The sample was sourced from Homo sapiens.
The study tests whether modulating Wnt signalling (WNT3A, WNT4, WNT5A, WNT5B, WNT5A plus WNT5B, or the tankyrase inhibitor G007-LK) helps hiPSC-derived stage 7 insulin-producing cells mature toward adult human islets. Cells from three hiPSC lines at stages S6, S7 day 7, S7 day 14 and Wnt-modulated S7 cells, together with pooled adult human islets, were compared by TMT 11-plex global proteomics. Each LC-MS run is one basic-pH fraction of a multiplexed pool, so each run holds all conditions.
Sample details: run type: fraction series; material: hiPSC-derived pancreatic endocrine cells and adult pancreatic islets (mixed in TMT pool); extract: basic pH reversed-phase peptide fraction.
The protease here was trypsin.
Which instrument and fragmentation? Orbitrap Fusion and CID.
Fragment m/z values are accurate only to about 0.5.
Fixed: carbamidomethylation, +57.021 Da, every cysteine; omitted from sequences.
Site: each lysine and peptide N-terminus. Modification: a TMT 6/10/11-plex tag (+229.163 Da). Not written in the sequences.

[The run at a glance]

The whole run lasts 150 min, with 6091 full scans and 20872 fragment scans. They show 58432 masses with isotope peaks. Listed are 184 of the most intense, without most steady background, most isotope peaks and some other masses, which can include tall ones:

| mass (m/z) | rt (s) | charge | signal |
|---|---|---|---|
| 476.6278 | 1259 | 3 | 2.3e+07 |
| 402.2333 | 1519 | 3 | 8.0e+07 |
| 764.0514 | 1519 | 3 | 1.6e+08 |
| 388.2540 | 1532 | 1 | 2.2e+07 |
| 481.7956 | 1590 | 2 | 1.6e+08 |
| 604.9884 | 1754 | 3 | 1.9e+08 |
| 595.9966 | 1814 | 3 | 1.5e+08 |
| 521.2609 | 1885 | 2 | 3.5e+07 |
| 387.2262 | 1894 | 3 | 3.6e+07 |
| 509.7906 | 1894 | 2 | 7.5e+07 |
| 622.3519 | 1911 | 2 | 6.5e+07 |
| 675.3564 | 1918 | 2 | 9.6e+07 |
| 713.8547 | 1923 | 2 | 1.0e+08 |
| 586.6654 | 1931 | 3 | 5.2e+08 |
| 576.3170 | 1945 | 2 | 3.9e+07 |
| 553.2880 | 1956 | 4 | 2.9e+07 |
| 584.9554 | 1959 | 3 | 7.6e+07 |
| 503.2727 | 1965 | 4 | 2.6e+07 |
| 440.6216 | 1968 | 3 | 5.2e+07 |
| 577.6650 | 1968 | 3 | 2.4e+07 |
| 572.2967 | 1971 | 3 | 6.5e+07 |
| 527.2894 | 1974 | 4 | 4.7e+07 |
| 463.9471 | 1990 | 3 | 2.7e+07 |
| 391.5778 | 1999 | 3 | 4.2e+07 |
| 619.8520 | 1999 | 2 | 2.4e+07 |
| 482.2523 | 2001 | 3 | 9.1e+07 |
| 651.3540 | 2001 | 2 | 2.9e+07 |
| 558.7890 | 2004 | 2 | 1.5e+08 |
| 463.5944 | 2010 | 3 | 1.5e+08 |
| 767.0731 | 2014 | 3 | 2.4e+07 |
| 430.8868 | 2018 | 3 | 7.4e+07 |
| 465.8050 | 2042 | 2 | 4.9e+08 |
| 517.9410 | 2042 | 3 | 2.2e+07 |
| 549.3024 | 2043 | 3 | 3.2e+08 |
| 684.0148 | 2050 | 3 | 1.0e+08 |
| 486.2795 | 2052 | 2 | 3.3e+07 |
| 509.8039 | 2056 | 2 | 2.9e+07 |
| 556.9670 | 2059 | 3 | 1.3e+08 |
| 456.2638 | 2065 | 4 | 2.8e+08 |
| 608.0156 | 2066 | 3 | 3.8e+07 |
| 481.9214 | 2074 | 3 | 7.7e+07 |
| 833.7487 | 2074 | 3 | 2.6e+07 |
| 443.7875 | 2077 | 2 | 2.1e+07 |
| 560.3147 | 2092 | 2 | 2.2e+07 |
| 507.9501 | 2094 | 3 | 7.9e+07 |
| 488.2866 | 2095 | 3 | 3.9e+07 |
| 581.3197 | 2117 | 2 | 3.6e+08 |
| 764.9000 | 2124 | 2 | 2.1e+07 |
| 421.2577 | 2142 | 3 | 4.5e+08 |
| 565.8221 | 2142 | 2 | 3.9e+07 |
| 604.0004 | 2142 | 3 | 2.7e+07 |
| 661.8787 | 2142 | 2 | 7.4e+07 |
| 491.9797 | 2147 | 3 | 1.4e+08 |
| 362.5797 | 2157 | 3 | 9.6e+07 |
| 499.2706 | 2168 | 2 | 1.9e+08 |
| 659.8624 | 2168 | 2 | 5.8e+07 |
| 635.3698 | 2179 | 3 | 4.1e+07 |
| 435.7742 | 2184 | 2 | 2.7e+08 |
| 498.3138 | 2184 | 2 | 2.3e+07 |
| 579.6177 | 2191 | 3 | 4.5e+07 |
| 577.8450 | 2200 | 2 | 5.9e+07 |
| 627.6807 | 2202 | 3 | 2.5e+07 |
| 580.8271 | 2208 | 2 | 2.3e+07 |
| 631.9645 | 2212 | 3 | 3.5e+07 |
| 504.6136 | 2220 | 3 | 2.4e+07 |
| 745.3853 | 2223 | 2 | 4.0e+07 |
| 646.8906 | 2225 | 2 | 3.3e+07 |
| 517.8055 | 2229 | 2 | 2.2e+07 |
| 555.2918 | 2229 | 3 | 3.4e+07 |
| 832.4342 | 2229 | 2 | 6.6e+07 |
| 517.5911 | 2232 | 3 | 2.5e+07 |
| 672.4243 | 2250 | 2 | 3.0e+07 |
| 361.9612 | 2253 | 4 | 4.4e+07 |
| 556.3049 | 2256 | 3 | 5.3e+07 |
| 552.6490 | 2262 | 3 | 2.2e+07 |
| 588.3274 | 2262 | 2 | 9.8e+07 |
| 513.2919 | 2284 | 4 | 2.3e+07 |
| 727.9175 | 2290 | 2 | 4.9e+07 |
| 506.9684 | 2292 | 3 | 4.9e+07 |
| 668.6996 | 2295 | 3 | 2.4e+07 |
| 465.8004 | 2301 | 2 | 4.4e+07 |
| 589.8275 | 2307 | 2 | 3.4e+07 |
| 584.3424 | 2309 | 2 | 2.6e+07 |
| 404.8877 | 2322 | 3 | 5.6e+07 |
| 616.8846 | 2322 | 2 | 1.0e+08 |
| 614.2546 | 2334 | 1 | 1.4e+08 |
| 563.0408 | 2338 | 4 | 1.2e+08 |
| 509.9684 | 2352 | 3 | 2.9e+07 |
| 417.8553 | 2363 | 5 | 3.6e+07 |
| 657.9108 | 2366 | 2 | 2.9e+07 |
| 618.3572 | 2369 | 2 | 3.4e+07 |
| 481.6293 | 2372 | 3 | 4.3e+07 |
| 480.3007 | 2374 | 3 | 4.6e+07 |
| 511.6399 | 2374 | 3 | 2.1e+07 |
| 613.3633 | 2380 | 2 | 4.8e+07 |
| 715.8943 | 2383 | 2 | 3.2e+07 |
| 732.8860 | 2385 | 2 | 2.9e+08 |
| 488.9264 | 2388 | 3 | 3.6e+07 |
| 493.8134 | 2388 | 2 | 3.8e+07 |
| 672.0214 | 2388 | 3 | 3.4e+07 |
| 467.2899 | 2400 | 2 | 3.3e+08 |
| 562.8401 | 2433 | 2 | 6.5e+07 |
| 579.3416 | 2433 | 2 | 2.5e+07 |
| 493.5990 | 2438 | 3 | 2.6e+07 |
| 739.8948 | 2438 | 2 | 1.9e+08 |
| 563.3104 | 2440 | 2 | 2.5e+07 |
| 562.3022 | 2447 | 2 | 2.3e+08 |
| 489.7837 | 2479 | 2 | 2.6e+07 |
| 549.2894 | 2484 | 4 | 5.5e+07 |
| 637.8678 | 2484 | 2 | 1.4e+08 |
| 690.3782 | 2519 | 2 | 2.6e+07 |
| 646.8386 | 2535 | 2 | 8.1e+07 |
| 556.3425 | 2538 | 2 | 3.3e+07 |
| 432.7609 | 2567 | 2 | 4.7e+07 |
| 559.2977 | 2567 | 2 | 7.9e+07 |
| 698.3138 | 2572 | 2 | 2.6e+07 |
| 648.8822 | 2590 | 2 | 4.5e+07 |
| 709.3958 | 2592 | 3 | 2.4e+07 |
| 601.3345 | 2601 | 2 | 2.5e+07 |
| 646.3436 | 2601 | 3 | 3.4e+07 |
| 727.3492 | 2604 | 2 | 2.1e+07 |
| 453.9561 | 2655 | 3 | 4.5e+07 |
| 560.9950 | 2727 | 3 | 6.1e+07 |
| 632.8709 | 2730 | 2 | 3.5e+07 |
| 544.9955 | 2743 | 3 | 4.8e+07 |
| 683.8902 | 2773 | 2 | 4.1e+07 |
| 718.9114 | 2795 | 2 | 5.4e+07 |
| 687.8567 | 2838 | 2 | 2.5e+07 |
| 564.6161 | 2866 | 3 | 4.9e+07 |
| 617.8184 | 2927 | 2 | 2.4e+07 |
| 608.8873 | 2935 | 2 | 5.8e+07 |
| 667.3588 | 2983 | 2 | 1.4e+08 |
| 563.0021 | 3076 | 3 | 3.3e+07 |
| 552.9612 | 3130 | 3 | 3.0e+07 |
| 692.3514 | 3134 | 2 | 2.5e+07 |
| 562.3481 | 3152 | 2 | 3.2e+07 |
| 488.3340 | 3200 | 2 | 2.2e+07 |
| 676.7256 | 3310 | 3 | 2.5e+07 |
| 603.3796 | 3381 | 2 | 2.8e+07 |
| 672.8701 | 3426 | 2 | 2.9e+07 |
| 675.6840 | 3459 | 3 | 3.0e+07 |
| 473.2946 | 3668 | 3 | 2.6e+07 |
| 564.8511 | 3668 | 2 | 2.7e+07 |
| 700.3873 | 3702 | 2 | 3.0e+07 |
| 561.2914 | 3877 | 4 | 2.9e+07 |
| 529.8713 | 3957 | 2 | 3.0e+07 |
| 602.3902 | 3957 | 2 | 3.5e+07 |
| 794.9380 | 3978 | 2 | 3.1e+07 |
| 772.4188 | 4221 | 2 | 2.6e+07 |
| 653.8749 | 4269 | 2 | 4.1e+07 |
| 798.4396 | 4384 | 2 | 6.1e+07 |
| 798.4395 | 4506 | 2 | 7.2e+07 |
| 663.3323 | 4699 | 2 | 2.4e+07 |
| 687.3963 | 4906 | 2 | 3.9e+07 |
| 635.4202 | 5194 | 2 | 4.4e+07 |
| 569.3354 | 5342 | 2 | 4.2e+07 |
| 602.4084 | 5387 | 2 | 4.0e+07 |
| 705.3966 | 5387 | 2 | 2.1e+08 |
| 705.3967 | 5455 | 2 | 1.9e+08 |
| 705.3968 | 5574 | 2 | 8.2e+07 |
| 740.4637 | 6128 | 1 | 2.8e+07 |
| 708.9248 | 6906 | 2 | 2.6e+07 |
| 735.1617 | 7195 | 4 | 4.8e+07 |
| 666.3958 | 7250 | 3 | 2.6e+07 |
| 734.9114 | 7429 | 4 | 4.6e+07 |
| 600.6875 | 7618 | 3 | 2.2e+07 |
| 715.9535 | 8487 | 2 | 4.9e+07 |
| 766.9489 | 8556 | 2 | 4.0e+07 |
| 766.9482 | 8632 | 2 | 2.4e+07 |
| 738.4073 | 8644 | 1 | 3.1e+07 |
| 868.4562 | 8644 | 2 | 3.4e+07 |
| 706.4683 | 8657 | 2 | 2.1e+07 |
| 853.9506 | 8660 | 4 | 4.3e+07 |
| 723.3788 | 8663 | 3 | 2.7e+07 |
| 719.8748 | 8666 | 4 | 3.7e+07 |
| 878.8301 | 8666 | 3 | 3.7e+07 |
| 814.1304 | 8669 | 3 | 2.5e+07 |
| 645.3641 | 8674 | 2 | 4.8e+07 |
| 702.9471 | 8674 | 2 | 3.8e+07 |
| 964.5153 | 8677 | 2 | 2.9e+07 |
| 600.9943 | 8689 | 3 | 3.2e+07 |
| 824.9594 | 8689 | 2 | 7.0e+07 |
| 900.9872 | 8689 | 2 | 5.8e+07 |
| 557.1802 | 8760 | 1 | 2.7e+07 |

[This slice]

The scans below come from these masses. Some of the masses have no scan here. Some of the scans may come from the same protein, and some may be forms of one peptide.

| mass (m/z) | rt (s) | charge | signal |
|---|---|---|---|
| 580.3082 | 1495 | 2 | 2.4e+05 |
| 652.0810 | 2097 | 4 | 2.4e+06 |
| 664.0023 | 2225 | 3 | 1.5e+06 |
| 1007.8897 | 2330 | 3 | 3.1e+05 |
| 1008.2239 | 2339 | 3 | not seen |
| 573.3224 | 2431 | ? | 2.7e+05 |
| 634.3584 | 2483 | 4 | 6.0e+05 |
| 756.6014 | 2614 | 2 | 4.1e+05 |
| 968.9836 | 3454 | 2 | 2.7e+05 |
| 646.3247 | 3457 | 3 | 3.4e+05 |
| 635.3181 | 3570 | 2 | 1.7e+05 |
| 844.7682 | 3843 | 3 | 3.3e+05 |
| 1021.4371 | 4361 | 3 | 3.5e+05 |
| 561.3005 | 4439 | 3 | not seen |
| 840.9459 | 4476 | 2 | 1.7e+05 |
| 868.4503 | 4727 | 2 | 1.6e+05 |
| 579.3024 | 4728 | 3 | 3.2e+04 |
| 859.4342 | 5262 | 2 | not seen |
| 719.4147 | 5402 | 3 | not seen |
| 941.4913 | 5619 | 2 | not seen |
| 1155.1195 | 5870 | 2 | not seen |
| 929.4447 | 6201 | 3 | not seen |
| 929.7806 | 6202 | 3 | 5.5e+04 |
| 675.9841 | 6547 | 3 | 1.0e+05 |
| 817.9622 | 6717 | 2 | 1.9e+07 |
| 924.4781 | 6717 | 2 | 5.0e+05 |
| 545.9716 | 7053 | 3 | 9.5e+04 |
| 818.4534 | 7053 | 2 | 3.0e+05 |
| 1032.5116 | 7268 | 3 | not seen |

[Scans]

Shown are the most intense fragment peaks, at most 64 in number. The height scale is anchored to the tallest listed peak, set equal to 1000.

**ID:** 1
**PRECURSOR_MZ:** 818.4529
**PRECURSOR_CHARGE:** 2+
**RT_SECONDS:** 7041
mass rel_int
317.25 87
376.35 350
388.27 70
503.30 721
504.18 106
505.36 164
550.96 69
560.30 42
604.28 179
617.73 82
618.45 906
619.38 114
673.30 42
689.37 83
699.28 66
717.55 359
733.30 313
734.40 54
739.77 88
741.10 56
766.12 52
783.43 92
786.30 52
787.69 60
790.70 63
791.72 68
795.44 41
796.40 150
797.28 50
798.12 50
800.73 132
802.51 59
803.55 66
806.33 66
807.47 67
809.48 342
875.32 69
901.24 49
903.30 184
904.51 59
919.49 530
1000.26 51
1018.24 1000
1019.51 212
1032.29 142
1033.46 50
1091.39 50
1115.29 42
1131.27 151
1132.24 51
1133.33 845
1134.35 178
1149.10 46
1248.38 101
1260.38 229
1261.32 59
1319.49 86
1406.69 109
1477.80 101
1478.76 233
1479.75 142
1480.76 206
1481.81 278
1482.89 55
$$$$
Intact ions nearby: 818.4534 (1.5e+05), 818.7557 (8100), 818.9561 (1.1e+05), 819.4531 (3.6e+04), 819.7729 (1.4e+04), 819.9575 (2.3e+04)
Explained peaks: 376.35 y1 +K, 505.36 y2 +Q(+0.98), 618.45 y3 +I, 733.30 y4 +D, 919.49 y5 +W, 1032.29 y6 +L, 1133.33 y7 +T, 1248.38 y8 +D, 1319.49 y9 +A, 317.25 b1 +S, 388.27 b2 +A, 503.30 b3 +D, 604.28 b4 +T, 717.55 b5 +L, 903.30 b6 +W, 1018.24 b7 +D, 1131.27 b8 +I, 1260.38 b9 +Q(+0.98), 699.28 b5-H2O, 689.37 a5, 875.32 a6, 809.48 p-H2O++, 504.18 b3 isotope, 619.38 y3 isotope, 734.40 y4 isotope, 1033.46 y6 isotope, 1132.24 b8 isotope, 1134.35 y7 isotope, 1261.32 b9 isotope
Interpretation: SADTLWDIQ(+0.98)K
Probability: 0.99
Other candidates: none found

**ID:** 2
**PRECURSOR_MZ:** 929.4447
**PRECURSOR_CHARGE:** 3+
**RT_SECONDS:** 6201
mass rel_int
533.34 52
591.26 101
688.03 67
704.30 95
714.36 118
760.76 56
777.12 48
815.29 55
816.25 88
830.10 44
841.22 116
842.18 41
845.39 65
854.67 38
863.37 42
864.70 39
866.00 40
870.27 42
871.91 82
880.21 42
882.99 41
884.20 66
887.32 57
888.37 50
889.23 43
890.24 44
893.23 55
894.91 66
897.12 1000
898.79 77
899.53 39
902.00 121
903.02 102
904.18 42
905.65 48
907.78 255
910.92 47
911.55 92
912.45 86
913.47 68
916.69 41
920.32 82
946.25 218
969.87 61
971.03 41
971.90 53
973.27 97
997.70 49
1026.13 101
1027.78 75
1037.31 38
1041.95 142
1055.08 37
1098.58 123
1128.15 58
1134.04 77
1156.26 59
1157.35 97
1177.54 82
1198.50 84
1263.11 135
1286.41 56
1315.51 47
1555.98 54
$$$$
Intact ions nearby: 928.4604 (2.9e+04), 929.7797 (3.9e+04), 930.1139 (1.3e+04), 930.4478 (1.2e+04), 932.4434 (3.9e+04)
Explained peaks: 591.26 y5, 704.30 y6 +L, 841.22 y7 +H, 1157.35 y10 +MNA, 1286.41 y11 +E, 816.25 y14++ +SEQ, 714.36 b4, 845.39 b5 +M, 946.25 b6 +T, 815.29 b12++, 973.27 b15++ +MNA, 1041.95 b16++ +H, 1098.58 b17++ +L, 1134.04 b18++ +A, 1198.50 b19++ +E, 1263.11 b20++ +E, 871.91 b13-H2O++, 842.18 y7 isotope
Interpretation: QIQDMTPLSEQEMNAHLAEESR
Probability: 0.99
Other candidates: none found

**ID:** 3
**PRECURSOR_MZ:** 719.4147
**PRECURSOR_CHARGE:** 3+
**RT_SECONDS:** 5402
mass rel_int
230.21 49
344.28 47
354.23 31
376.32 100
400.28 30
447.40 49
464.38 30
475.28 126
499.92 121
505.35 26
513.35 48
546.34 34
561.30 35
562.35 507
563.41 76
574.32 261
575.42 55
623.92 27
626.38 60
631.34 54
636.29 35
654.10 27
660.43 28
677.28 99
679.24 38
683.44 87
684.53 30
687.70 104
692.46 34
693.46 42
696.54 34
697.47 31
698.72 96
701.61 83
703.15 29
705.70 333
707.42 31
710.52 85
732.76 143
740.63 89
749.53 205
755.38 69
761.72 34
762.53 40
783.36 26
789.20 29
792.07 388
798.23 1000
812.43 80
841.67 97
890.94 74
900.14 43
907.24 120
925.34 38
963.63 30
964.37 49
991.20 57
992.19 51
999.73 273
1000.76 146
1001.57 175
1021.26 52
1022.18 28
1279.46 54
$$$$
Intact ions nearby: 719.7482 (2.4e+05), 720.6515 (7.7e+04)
Explained peaks: 376.32 y1 +K, 505.35 y2 +E, 562.35 y3 +G, 677.28 y4 +N(+0.98), 792.07 y12++, 841.67 y13++ +V, 907.24 y14++ +M, 344.28 b1 +N, 475.28 b2 +M, 574.32 b3 +V, 499.92 b7++, 740.63 b11++, 798.23 b12++ +N(+0.98), 890.94 b14++ +GE, 660.43 y4-NH3, 546.34 a3, 563.41 y3 isotope, 575.42 b3 isotope
Interpretation: NMVPQQALVIRN(+0.98)GEK
Probability: 0.98
Other candidates: none found

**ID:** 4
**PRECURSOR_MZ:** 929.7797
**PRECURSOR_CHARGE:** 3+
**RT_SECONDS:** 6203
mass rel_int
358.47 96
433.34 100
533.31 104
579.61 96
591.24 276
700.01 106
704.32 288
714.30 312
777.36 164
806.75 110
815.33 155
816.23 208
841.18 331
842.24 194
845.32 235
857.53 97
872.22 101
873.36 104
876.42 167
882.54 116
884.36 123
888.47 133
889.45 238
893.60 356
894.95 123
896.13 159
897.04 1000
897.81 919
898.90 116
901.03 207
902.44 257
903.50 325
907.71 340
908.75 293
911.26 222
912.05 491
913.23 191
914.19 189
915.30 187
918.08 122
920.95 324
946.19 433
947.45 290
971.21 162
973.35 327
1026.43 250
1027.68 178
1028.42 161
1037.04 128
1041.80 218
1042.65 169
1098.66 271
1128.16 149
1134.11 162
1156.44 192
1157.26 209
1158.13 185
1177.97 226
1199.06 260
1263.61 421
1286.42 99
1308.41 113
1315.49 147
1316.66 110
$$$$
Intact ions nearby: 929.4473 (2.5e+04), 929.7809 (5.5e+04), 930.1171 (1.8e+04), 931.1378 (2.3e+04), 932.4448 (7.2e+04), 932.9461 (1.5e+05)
Explained peaks: 591.24 y5, 704.32 y6 +L, 841.18 y7 +H, 1026.43 y9 +NA, 1157.26 y10 +M, 1286.42 y11 +E, 816.23 y14++ +SEQ, 920.95 y16++ +PL, 971.21 y17++ +T, 1037.04 y18++ +M, 714.30 b4, 845.32 b5 +M, 946.19 b6 +T, 1156.44 b8 +PL, 815.33 b12++, 973.35 b15++ +MNA, 1041.80 b16++ +H, 1098.66 b17++ +L, 1134.11 b18++ +A, 872.22 y15++ or b13-H2O++, 912.05 y16-H2O++ or y8, 842.24 y7 isotope, 1158.13 y10 isotope
Interpretation: QIQDMTPLSEQEMNAHLAEESR with an M+1 precursor
Probability: 0.90
Other candidates: none found

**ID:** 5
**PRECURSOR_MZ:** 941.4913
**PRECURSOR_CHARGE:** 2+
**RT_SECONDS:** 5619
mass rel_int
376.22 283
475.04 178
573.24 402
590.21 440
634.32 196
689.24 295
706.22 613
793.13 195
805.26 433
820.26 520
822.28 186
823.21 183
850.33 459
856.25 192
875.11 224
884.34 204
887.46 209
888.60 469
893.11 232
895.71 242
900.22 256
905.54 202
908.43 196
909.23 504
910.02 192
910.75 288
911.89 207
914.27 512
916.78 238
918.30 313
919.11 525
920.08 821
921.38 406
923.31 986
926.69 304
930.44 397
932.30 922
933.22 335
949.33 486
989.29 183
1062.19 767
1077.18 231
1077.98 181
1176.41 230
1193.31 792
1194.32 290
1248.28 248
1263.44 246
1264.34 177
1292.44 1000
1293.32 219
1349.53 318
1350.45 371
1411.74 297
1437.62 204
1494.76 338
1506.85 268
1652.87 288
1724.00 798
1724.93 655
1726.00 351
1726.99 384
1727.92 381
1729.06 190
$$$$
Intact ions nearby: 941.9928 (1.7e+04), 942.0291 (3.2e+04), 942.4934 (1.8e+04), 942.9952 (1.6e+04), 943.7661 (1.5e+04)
Explained peaks: 590.21 y5, 689.24 y6 +V, 820.26 y7 +M, 1176.41 y11, 1263.44 y12 +S, 1350.45 y13 +S, 1437.62 y14 +S, 1494.76 y15 +G, 706.22 b6, 793.13 b7 +S, 850.33 b8 +G, 949.33 b9 +V, 1193.31 b11 +LM, 1292.44 b12 +V, 1349.53 b13 +G, 822.28 a8, 932.30 p-H2O++, 1194.32 b11 isotope, 1264.34 y12 isotope, 1293.32 b12 isotope
Interpretation: GTGSSSSGVLMVGPNFR
Probability: 0.99
Other candidates: none found

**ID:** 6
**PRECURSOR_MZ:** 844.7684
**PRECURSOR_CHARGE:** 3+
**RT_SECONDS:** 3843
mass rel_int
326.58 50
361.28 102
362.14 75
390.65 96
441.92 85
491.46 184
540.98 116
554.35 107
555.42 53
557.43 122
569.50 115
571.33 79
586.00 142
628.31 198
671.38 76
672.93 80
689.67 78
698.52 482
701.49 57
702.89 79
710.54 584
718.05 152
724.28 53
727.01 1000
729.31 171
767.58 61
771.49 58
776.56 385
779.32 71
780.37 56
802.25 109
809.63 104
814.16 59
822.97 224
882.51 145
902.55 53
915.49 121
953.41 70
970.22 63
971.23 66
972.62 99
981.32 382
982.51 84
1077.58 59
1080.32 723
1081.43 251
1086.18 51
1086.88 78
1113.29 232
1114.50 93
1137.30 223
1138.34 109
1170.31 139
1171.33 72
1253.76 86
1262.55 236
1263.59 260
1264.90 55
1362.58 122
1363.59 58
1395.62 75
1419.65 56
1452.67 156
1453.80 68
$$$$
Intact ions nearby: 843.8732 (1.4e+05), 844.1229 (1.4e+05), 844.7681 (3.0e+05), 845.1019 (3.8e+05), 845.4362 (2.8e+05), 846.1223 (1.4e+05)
Explained peaks: 361.28 y3 +GER, 571.33 y5 +PI, 628.31 y6 +G, 729.31 y7 +T, 915.49 y9 +GE, 1113.29 y11 +PT, 557.43 y11++, 1170.31 y12 +G, 586.00 y12++, 1395.62 y14 +PQ, 698.52 y14++, 1452.67 y15 +G, 727.01 y15++, 776.56 y16++ +V, 882.51 b8, 1080.32 b10 +VV, 1137.30 b11 +G, 1362.58 b13 +PQ, 1419.65 b14 +G, 710.54 b14++, 809.63 b16++ +PT, 902.55 b18++ +GE, 672.93 b13-H2O++, 972.62 b20-H2O++, 1077.58 b22-H2O++, 981.32 b9 or b20++, 1081.43 b10 isotope, 1138.34 b11 isotope, 1171.33 y12 isotope, 1363.59 b13 isotope, 1453.80 y15 isotope
Interpretation: TGPP(+15.99)GP(+15.99)GGVVGPQGPTGETGPIGER
Probability: 0.25
Other candidates: TGP(+15.99)P(+15.99)GPGGVVGPQGPTGETGPIGER - 0.10; something unlisted - 0.65
The peaks do not settle the modification site.

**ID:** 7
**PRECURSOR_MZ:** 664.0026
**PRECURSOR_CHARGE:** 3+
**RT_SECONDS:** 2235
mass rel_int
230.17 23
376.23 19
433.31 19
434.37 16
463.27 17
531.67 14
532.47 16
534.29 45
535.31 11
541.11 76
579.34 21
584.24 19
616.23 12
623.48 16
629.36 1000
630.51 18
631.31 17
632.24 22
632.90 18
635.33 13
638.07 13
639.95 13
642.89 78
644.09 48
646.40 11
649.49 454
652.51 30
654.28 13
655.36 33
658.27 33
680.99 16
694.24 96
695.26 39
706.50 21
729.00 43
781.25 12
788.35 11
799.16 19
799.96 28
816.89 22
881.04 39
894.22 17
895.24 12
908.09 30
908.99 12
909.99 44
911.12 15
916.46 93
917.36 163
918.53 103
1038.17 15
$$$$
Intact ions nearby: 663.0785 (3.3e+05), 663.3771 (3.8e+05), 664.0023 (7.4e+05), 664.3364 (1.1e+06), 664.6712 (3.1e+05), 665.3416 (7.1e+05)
Explained peaks: 534.29 y3 +ASK, 541.11 y7++, 706.50 y10++ +DSE, 579.34 b3 +YGE, 694.24 b4 +D, 729.00 b10++, 632.24 y4-NH3, 658.27 p-H2O+++, 535.31 y3 isotope, 695.26 b4 isotope
Interpretation: YGEDSEQFRDASK
Probability: 0.99
Other candidates: none found

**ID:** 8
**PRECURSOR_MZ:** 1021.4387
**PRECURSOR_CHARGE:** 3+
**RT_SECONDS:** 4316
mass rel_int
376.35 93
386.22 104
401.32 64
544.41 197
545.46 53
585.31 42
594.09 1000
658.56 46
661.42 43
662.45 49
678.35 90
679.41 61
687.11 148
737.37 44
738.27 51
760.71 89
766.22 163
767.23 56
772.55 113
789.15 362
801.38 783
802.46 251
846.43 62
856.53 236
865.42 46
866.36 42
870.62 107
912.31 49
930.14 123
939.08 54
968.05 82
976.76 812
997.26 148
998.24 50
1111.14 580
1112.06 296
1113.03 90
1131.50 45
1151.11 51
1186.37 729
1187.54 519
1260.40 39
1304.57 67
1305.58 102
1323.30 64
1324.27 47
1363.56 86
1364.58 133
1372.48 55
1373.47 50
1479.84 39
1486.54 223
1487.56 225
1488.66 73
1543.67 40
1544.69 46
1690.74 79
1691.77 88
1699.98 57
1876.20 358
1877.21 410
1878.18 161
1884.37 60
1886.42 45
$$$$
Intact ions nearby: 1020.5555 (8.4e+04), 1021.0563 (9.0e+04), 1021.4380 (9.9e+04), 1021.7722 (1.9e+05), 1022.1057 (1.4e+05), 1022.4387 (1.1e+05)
Explained peaks: 376.35 y1 +K, 544.41 y3 +PA, 801.38 y5 +PC, 401.32 y5++, 1186.37 y8 +PCQ, 594.09 y8++, 1372.48 y10 +GE, 760.71 y11++ +F, 789.15 y12++ +G, 870.62 y13++ +Y, 976.76 y15++ +PD, 766.22 b4, 997.26 b6 +CA, 1111.14 b7 +N, 1323.30 b9 +PD, 1486.54 b10 +Y, 1543.67 b11 +G, 772.55 b11++, 1690.74 b12 +F, 939.08 b14++ +GE, 1131.50 b17++ +PCQ, 1364.58 y21-H2O++, 1305.58 b9-H2O, 865.42 b13-H2O++, 738.27 a4, 687.11 y10++ or y4-NH3, 545.46 y3 isotope, 767.23 b4 isotope, 802.46 y5 isotope, 998.24 b6 isotope, 1112.06 b7 isotope, 1187.54 y8 isotope, 1324.27 b9 isotope, 1487.56 b10 isotope, 1544.69 b11 isotope, 1691.77 b12 isotope
Interpretation: SECCCANPDYGFGEPCQPCPAK
Probability: 0.99
Other candidates: none found

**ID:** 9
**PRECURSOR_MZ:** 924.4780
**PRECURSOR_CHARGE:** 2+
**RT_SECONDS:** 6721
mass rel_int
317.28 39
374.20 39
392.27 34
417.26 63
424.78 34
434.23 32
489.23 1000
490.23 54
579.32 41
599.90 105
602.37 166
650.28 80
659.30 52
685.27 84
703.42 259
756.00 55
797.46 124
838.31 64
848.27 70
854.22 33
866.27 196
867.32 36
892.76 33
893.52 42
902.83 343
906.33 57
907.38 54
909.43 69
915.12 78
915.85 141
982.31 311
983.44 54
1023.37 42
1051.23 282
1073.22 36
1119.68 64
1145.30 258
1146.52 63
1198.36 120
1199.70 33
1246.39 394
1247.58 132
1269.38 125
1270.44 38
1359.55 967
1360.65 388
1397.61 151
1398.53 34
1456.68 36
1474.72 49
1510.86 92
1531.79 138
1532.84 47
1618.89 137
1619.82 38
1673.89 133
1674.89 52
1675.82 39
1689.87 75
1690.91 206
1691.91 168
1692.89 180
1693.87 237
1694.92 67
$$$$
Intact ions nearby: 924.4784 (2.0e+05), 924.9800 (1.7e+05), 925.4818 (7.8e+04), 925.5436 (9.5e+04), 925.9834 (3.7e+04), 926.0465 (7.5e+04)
Explained peaks: 579.32 y4, 650.28 y5 +A, 797.46 y6 +F, 982.31 y8 +GQ, 1145.30 y9 +Y, 1246.39 y10 +T, 1359.55 y11 +I, 1474.72 y12 +D, 1531.79 y13 +G, 374.20 b2 +SG, 489.23 b3 +D, 602.37 b4 +I, 703.42 b5 +T, 866.27 b6 +Y, 1051.23 b8 +GQ, 1198.36 b9 +F, 1269.38 b10 +A, 1397.61 b11 +Q, 1510.86 b12 +L, 1673.89 b13 +Y, 434.23 y3-NH3, 1456.68 y12-H2O, 685.27 b5-H2O, 848.27 b6-H2O, 838.31 a6, 1023.37 a8, 490.23 b3 isotope, 867.32 b6 isotope, 983.44 y8 isotope, 1247.58 y10 isotope, 1270.44 b10 isotope, 1360.65 y11 isotope, 1398.53 b11 isotope, 1532.84 y13 isotope, 1674.89 b13 isotope
Interpretation: SGDITYGQFAQLYR
Probability: 0.99
Other candidates: none found

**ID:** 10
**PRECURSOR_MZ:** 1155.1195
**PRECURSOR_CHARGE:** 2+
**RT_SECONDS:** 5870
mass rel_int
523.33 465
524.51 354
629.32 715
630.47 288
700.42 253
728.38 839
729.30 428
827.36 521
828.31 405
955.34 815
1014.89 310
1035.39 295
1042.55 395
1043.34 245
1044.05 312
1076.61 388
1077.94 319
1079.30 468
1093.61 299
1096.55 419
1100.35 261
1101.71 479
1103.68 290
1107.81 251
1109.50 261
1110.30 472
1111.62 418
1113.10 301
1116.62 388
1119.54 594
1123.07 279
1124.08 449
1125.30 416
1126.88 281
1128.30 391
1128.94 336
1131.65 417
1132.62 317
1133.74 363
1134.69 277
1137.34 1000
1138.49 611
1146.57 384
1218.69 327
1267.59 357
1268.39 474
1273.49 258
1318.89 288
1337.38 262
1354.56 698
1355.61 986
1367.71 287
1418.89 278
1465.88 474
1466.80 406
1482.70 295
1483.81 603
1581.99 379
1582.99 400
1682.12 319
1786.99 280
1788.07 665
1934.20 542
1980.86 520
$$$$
Explained peaks: 523.33 y2 +FK, 1096.55 y7, 1267.59 y9 +GN, 1354.56 y10 +S, 1482.70 y11 +Q, 1581.99 y12 +V, 1980.86 y16, 629.32 b4, 728.38 b5 +V, 827.36 b6 +V, 955.34 b7 +Q, 1042.55 b8 +S, 1786.99 b15, 700.42 a5, 630.47 b4 isotope, 729.30 b5 isotope, 1582.99 y12 isotope
Interpretation: VNGEVVQSGNTNQMVFK
Probability: 0.99
Other candidates: none found

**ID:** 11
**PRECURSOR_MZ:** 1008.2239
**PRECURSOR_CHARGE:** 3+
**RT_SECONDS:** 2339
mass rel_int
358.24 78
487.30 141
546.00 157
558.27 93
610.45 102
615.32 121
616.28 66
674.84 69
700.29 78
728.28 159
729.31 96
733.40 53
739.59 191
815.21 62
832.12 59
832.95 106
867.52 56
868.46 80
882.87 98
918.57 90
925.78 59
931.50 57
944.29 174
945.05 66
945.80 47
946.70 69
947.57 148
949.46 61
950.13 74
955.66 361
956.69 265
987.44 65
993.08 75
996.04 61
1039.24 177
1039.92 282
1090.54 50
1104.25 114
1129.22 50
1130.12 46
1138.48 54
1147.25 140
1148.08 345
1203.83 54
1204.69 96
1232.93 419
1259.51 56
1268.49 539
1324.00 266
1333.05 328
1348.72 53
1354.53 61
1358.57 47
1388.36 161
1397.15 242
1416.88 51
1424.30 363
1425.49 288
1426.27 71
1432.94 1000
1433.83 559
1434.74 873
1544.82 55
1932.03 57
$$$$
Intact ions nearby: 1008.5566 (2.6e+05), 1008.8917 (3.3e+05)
Explained peaks: 733.40 y2 +KK, 1090.54 y3 +K, 546.00 y3++, 610.45 y4++ +E, 1348.72 y5 +E, 674.84 y5++, 739.59 y6++ +E, 832.95 y8++ +GE, 868.46 y9++ +A, 918.57 y10++ +T, 1039.92 y13++ +GQG, 1104.25 y14++ +E, 1148.08 y15++ +S, 1232.93 y17++ +GI, 1268.49 y18++ +A, 1333.05 y19++ +E, 487.30 b2 +QE, 558.27 b3 +A, 615.32 b4 +G, 728.28 b5 +I, 815.21 b6 +S, 944.29 b7 +E, 1358.57 b12, 1544.82 b14 +GE, 1932.03 b17 +EEE, 1138.48 y15-H2O++, 882.87 b19+++ or y19-H2O+++, 1324.00 b19++ or y19-H2O++, 729.31 b5 isotope
Interpretation: QEAGISEGQGTAGEEEEKKK with an M+1 precursor
Probability: 0.98
Other candidates: none found

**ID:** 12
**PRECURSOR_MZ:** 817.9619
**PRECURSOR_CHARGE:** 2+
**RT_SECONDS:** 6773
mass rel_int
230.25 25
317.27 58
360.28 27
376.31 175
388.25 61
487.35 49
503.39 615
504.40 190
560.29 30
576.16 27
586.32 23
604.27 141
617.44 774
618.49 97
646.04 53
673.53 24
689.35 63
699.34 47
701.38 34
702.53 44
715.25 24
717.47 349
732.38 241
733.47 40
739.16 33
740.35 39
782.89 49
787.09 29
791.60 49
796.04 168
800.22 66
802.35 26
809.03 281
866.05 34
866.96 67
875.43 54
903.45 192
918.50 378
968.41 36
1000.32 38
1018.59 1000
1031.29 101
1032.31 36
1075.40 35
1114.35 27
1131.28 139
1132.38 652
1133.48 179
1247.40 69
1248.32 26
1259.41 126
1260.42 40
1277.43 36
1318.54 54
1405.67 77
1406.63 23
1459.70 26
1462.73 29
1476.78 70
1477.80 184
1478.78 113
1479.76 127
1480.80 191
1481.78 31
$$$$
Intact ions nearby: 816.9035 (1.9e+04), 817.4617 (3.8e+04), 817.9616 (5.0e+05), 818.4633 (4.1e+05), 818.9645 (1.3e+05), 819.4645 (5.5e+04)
Compared with scan 1, this peptide measures about 0.98 Da lighter. Recurring here: that scan's b2, b3, b4, b5, b6, b7, b8 and y1.
Explained peaks: 376.31 y1 +K, 617.44 y3 +IQ, 732.38 y4 +D, 918.50 y5 +W, 1132.38 y7 +TL, 317.27 b1 +S, 388.25 b2 +A, 503.39 b3 +D, 604.27 b4 +T, 717.47 b5 +L, 903.45 b6 +W, 1018.59 b7 +D, 1131.28 b8 +I, 1259.41 b9 +Q, 487.35 y2-NH3, 586.32 b4-H2O, 699.34 b5-H2O, 360.28 a2, 576.16 a4, 689.35 a5, 875.43 a6, 809.03 p-H2O++, 618.49 y3 isotope, 733.47 y4 isotope, 1133.48 y7 isotope, 1260.42 b9 isotope
Interpretation: SADTLWDIQK
Probability: 0.99
Other candidates: none found

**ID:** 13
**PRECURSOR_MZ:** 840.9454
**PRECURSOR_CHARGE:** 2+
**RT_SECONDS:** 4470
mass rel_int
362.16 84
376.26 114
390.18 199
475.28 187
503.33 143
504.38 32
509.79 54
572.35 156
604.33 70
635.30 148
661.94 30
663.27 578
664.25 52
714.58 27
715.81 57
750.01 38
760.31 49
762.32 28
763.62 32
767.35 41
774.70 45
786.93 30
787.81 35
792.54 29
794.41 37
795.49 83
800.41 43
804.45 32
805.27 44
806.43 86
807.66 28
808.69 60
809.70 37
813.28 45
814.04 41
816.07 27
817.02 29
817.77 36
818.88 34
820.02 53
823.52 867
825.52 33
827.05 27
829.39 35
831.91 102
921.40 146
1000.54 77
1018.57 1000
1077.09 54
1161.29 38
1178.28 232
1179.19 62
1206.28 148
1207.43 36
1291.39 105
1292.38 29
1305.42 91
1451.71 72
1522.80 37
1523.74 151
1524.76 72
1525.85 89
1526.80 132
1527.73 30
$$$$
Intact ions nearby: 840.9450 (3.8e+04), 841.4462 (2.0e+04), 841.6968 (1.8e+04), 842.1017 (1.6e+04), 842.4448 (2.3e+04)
Explained peaks: 376.26 y1 +K, 604.33 y3 +EV, 767.35 y4 +Y, 921.40 y6 +PG, 1018.57 y7 +P, 509.79 y7++, 1291.39 y9 +IC, 390.18 b1 +C, 503.33 b2 +I, 663.27 b3 +C, 760.31 b4 +P, 1206.28 b8, 1305.42 b9 +V, 806.43 y5-H2O, 1000.54 y7-H2O, 362.16 a1, 635.30 a3, 829.39 a5, 475.28 y2 or a2, 831.91 p-H2O++, 504.38 b2 isotope, 664.25 b3 isotope, 1207.43 b8 isotope, 1292.38 y9 isotope
Interpretation: CICPPGYEVK
Probability: 0.99
Other candidates: none found

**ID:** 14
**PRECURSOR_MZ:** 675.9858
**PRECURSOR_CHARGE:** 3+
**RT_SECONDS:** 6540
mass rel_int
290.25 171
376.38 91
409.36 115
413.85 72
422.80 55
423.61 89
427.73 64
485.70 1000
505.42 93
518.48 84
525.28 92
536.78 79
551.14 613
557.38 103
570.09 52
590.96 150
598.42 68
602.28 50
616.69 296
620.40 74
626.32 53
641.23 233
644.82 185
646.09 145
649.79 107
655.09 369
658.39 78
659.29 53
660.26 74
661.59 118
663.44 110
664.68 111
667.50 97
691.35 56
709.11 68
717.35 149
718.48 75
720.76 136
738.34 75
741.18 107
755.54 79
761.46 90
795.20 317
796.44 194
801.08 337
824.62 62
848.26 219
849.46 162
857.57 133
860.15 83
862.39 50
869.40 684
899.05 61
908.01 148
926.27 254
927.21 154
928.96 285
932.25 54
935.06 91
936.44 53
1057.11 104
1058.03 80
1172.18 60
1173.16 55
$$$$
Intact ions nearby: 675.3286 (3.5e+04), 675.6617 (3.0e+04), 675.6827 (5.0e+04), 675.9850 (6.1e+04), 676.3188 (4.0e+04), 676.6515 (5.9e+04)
Explained peaks: 290.25 y2 +DR, 738.34 y6, 795.20 y7 +G, 926.27 y8 +M, 655.09 y11++ +HDM, 848.26 y14++ +LLC, 557.38 b3 +TLL, 717.35 b4 +C, 427.73 b5++ +H, 485.70 b6++ +D, 551.14 b7++ +M, 616.69 b8++ +M, 644.82 b9++ +G, 869.40 b13++, 718.48 b4 isotope, 927.21 y8 isotope
Interpretation: TLLCHDMMGGYLDDR
Probability: 0.99
Other candidates: none found

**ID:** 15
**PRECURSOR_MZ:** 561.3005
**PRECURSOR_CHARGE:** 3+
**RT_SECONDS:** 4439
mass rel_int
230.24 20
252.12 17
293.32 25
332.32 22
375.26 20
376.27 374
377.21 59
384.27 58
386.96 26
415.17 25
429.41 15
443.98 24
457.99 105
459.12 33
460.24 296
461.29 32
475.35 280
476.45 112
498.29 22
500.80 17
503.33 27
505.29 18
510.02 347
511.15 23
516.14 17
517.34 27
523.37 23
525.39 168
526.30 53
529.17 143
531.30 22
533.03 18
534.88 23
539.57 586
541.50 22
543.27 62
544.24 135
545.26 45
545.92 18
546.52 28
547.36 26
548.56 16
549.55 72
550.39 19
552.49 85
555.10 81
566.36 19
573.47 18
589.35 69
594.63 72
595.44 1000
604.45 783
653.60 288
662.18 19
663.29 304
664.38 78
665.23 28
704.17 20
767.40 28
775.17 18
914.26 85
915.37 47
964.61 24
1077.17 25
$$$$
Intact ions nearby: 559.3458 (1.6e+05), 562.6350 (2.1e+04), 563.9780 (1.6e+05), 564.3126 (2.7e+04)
Explained peaks: 376.27 y1 +K, 475.35 y2 +V, 604.45 y3 +E, 767.40 y4 +Y, 384.27 y4++, 510.02 y7++ +PPG, 503.33 b2 +CI, 663.29 b3 +C, 457.99 b6++ +PPG, 539.57 b7++ +Y, 653.60 b9++ +EV, 555.10 p-H2O+++, 377.21 y1 isotope, 476.45 y2 isotope, 664.38 b3 isotope
Interpretation: CICPPGYEVK with an M+1 precursor
Probability: 0.99
Other candidates: none found

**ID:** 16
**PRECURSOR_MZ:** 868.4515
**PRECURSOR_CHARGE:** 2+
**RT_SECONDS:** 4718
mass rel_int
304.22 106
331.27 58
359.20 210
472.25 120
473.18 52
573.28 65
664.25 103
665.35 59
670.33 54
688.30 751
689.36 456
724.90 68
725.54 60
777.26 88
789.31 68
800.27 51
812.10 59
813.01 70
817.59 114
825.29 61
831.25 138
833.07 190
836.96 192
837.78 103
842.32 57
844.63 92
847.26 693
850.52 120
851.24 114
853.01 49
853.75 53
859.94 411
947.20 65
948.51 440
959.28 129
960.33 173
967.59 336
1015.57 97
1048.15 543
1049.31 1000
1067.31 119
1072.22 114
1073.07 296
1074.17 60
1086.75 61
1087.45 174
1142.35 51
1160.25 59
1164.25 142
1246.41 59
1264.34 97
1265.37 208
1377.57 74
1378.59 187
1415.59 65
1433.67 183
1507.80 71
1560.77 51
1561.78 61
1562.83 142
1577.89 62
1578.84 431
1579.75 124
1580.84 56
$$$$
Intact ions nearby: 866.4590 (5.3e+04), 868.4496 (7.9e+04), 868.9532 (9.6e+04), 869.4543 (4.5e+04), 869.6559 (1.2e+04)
Explained peaks: 304.22 y2 +ER, 664.25 y6, 777.26 y7 +L, 1048.15 y10 +TGL, 1264.34 y12 +TD, 1377.57 y13 +L, 359.20 b1 +E, 472.25 b2 +L, 573.28 b3 +T, 688.30 b4 +D, 789.31 b5 +T, 959.28 b7 +GL, 1561.78 b13, 1246.41 y12-H2O, 670.33 b4-H2O, 331.27 a1, 473.18 b2 isotope, 665.35 y6 isotope
Interpretation: ELTDTGLLSGSEER
Probability: 0.99
Other candidates: none found

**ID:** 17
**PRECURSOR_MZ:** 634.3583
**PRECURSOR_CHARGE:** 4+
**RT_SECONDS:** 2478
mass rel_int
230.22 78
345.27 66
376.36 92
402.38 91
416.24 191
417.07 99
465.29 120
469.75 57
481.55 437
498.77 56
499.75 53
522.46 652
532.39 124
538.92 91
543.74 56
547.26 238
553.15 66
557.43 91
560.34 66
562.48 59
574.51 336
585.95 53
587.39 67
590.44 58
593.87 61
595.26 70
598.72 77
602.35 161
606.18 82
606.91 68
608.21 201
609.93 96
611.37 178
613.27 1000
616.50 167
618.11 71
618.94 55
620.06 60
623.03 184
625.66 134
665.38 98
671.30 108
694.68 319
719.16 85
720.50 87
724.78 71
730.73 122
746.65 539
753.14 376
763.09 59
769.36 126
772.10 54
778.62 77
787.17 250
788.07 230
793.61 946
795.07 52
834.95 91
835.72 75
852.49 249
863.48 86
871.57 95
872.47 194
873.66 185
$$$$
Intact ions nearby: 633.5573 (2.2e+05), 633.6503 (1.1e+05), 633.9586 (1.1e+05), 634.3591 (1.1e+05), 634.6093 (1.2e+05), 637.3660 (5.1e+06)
Explained peaks: 376.36 y1 +K, 481.55 y4++ +EVK, 538.92 y5++ +D, 574.51 y6++ +A, 746.65 y9++ +TQD, 345.27 b1 +D, 522.46 b5++, 694.68 b8++ +TQD
Interpretation: DKEPDTQDADEVKK
Probability: 0.99
Other candidates: none found

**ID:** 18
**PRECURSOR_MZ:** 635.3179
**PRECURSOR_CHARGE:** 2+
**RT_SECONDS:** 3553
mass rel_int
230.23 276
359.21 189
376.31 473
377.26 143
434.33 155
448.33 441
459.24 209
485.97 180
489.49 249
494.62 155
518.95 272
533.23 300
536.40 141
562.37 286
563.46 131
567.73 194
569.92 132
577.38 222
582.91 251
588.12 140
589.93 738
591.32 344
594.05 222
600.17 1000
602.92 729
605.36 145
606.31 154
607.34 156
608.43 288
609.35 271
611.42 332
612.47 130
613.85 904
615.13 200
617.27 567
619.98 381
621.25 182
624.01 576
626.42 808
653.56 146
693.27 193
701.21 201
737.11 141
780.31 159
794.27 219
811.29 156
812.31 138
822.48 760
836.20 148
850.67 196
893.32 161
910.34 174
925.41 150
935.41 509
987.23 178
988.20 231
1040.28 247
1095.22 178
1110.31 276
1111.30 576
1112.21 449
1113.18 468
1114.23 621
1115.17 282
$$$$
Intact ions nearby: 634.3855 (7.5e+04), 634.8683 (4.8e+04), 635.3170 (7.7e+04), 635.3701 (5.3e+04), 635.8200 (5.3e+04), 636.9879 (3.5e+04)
Explained peaks: 448.33 y3 +LCR, 577.38 y4 +E, 737.11 y5 +C, 836.20 y6 +V, 434.33 b2 +GF, 533.23 b3 +V, 693.27 b4 +C, 822.48 b5 +E, 935.41 b6 +L, 626.42 p-H2O++
Interpretation: GFVCELCR
Probability: 0.90
Other candidates: none found

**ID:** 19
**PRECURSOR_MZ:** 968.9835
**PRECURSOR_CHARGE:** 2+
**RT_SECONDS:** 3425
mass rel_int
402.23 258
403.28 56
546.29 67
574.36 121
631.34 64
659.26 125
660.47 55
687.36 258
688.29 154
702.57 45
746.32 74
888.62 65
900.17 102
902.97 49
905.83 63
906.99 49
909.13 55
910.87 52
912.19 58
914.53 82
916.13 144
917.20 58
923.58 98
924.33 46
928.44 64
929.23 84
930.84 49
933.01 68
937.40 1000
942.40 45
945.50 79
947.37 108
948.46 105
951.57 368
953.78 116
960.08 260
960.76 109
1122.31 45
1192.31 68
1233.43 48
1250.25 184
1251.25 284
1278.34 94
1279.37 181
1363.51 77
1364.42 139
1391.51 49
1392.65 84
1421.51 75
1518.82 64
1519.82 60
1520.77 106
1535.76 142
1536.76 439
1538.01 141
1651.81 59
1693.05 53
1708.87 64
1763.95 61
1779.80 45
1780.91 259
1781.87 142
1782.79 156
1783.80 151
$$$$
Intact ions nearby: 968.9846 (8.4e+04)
Explained peaks: 574.36 y6, 687.36 y7 +I, 1535.76 y15, 402.23 b2 +GD, 546.29 b4 +GS, 659.26 b5 +L, 746.32 b6 +S, 1363.51 b11, 1518.82 y15-NH3, 1233.43 b10-NH3, 631.34 a5, 1392.65 a12, 960.08 p-H2O++, 960.76 p-NH3++, 403.28 b2 isotope
Interpretation: GDGSLSCNTEIGVGVSR
Probability: 0.99
Other candidates: none found

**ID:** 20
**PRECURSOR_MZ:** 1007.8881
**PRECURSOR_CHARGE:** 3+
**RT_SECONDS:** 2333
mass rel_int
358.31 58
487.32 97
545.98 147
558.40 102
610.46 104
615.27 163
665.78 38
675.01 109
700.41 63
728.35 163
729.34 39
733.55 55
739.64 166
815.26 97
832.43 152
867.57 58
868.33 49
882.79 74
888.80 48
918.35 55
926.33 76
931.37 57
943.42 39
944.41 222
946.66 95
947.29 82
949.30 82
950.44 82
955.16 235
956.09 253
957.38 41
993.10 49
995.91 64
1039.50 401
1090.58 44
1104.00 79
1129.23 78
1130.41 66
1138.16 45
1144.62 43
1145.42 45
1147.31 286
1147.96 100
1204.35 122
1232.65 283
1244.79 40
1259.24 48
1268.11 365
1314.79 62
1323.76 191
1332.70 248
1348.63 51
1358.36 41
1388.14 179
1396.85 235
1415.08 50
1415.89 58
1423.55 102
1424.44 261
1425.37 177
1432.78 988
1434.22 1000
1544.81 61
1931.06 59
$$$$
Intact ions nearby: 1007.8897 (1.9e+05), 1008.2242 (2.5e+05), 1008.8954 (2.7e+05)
Explained peaks: 733.55 y2 +KK, 1090.58 y3 +K, 545.98 y3++, 610.46 y4++ +E, 1348.63 y5 +E, 675.01 y5++, 739.64 y6++ +E, 832.43 y8++ +GE, 918.35 y10++ +TA, 947.29 y11++ +G, 1039.50 y13++ +GQ, 1104.00 y14++ +E, 1147.96 y15++ +S, 1204.35 y16++ +I, 1232.65 y17++ +G, 1268.11 y18++ +A, 1332.70 y19++ +E, 888.80 y19+++, 487.32 b2 +QE, 558.40 b3 +A, 615.27 b4 +G, 728.35 b5 +I, 815.26 b6 +S, 944.41 b7 +E, 1415.89 b13, 1544.81 b14 +E, 1259.24 y18-H2O++, 926.33 b7-H2O, 957.38 b17-H2O++, 1314.79 b19-H2O++, 700.41 a5, 1323.76 b19++ or y19-H2O++, 729.34 b5 isotope
Interpretation: QEAGISEGQGTAGEEEEKKK
Probability: 0.99
Other candidates: none found

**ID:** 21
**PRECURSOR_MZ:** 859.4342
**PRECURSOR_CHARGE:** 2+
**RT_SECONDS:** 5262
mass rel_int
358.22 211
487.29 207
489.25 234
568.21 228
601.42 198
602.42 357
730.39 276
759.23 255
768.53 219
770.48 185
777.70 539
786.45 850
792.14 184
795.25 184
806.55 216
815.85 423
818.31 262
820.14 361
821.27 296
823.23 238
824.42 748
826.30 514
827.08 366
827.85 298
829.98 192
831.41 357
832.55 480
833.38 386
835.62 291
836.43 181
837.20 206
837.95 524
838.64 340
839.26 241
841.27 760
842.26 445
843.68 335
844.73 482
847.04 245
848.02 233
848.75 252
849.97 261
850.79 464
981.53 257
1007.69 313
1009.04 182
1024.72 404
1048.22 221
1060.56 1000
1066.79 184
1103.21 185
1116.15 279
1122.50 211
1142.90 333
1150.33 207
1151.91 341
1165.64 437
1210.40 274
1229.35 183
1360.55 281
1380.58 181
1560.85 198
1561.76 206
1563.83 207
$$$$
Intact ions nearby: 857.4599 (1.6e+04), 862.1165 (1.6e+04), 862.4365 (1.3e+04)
Explained peaks: 568.21 y4, 1229.35 y9, 1360.55 y10 +M, 358.22 b1 +Q, 489.25 b2 +M, 602.42 b3 +I, 730.39 b4 +Q, 1150.33 b7 +QYE, 1380.58 b9 +MV, 850.79 p-H2O++
Interpretation: QMIQQYEMVYR
Probability: 0.99
Other candidates: none found

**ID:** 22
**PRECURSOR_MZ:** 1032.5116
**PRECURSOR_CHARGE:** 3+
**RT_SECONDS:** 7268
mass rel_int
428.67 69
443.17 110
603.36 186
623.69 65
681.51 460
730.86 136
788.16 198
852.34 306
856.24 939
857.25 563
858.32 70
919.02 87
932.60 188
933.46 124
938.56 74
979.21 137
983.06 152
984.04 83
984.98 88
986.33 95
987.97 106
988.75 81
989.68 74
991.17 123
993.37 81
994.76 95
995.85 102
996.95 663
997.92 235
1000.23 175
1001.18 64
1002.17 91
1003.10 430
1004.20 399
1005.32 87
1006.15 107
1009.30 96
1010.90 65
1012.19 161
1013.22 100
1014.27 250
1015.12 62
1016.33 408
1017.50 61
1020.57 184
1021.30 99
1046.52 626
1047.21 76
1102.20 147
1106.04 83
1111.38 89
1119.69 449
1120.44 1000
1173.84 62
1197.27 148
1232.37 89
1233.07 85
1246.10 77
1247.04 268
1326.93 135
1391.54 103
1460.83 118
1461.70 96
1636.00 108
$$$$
Explained peaks: 443.17 y4, 856.24 y8, 1003.10 y9 +F, 1102.20 y10 +V, 1391.54 y12 +CE, 623.69 b7++, 681.51 b8++ +D, 730.86 b9++ +V, 852.34 b11++ +NE, 932.60 b12++ +C, 996.95 b13++ +E, 1046.52 b14++ +V, 1197.27 b17++ +FPG, 1247.04 b18++ +V, 1326.93 b19++ +C, 987.97 b13-H2O++, 1119.69 y19++ or b15++, 1460.83 b22++ or b9, 857.25 y8 isotope
Interpretation: IKGVTCEDVNECEVFPGVCPNGR with an M+1 precursor
Probability: 0.99
Other candidates: none found

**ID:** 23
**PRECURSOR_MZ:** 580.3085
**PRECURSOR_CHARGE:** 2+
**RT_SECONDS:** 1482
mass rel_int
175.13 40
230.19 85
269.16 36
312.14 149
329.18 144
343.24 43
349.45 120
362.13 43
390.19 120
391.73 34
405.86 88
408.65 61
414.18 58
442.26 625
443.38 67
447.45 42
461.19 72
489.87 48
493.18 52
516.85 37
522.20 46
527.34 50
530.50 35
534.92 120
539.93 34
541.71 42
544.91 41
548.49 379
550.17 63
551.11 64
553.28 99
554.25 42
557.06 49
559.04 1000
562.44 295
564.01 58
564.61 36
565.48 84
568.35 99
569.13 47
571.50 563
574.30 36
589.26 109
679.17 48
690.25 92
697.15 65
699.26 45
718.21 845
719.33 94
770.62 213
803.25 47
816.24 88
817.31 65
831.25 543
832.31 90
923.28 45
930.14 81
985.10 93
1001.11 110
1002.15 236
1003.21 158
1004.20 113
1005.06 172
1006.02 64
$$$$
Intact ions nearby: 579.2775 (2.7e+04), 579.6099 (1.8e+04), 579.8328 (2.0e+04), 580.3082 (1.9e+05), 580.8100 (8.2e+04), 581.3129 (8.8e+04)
Explained peaks: 175.13 y1 +R, 329.18 y3 +PG, 442.26 y4 +L, 699.26 y6 +QE, 770.62 y7 +A, 390.19 b1 +C, 461.19 b2 +A, 589.26 b3 +Q, 718.21 b4 +E, 831.25 b5 +L, 312.14 y3-NH3, 553.28 y5-H2O, 362.13 a1, 719.33 b4 isotope, 832.31 b5 isotope
Interpretation: CAQELPGR
Probability: 0.99
Other candidates: none found

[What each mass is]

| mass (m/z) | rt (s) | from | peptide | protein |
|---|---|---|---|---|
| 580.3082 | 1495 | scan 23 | CAQELPGR | FBN2 |
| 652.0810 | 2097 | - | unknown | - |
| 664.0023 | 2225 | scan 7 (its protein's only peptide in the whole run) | YGEDSEQFRDASK | ATP6AP2 (rests on one peptide) |
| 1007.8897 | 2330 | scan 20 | QEAGISEGQGTAGEEEEKKK | DENR |
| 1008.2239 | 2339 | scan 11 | QEAGISEGQGTAGEEEEKKK with an M+1 precursor | DENR |
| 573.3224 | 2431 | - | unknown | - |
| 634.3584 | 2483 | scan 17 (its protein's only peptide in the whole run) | DKEPDTQDADEVKK | KIF5A (rests on one peptide) |
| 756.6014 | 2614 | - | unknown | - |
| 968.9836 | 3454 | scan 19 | GDGSLSCNTEIGVGVSR | FBN2 |
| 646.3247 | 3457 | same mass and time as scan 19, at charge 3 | GDGSLSCNTEIGVGVSR | FBN2 |
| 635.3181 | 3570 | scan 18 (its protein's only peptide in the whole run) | GFVCELCR | DEF8 (rests on one peptide) |
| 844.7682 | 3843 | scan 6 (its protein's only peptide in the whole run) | TGPP(+15.99)GP(+15.99)GGVVGPQGPTGETGPIGER (only a guess) | COL11A1, if the peptide is right (rests on one peptide) |
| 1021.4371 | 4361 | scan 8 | SECCCANPDYGFGEPCQPCPAK | FBN2 |
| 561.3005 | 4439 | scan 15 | CICPPGYEVK with an M+1 precursor | FBN2 |
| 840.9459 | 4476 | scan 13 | CICPPGYEVK | FBN2 |
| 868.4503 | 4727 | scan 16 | ELTDTGLLSGSEER | DYNC1H1 |
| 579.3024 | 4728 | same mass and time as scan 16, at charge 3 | ELTDTGLLSGSEER | DYNC1H1 |
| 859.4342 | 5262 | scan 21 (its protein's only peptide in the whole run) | QMIQQYEMVYR | CHD6 (rests on one peptide) |
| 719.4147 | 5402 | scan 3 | NMVPQQALVIRN(+0.98)GEK | ATP1A1 |
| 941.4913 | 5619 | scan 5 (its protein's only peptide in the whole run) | GTGSSSSGVLMVGPNFR | CSNK1G3 (rests on one peptide) |
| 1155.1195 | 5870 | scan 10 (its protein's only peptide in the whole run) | VNGEVVQSGNTNQMVFK | FAHD2A (rests on one peptide) |
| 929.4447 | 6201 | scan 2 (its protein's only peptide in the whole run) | QIQDMTPLSEQEMNAHLAEESR | PLXND1 (rests on one peptide) |
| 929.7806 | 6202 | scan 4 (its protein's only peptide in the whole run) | QIQDMTPLSEQEMNAHLAEESR with an M+1 precursor | PLXND1 (rests on one peptide) |
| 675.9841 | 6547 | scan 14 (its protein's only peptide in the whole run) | TLLCHDMMGGYLDDR | ENGASE (rests on one peptide) |
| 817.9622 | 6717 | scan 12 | SADTLWDIQK | LDHB |
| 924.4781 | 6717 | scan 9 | SGDITYGQFAQLYR | PLCG1 |
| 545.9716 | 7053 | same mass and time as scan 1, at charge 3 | SADTLWDIQ(+0.98)K | LDHB |
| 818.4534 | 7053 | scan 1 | SADTLWDIQ(+0.98)K | LDHB |
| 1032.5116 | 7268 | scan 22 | IKGVTCEDVNECEVFPGVCPNGR with an M+1 precursor | FBN2 |

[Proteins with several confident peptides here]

- Scans 8, 13, 15, 19, 22 and 23: 5 peptides of Fibrillin-2 (FBN2, P35556). These scans cover residues 375-382, 726-747, 948-970, 1587-1603 and 2041-2050 of its 2912 residues.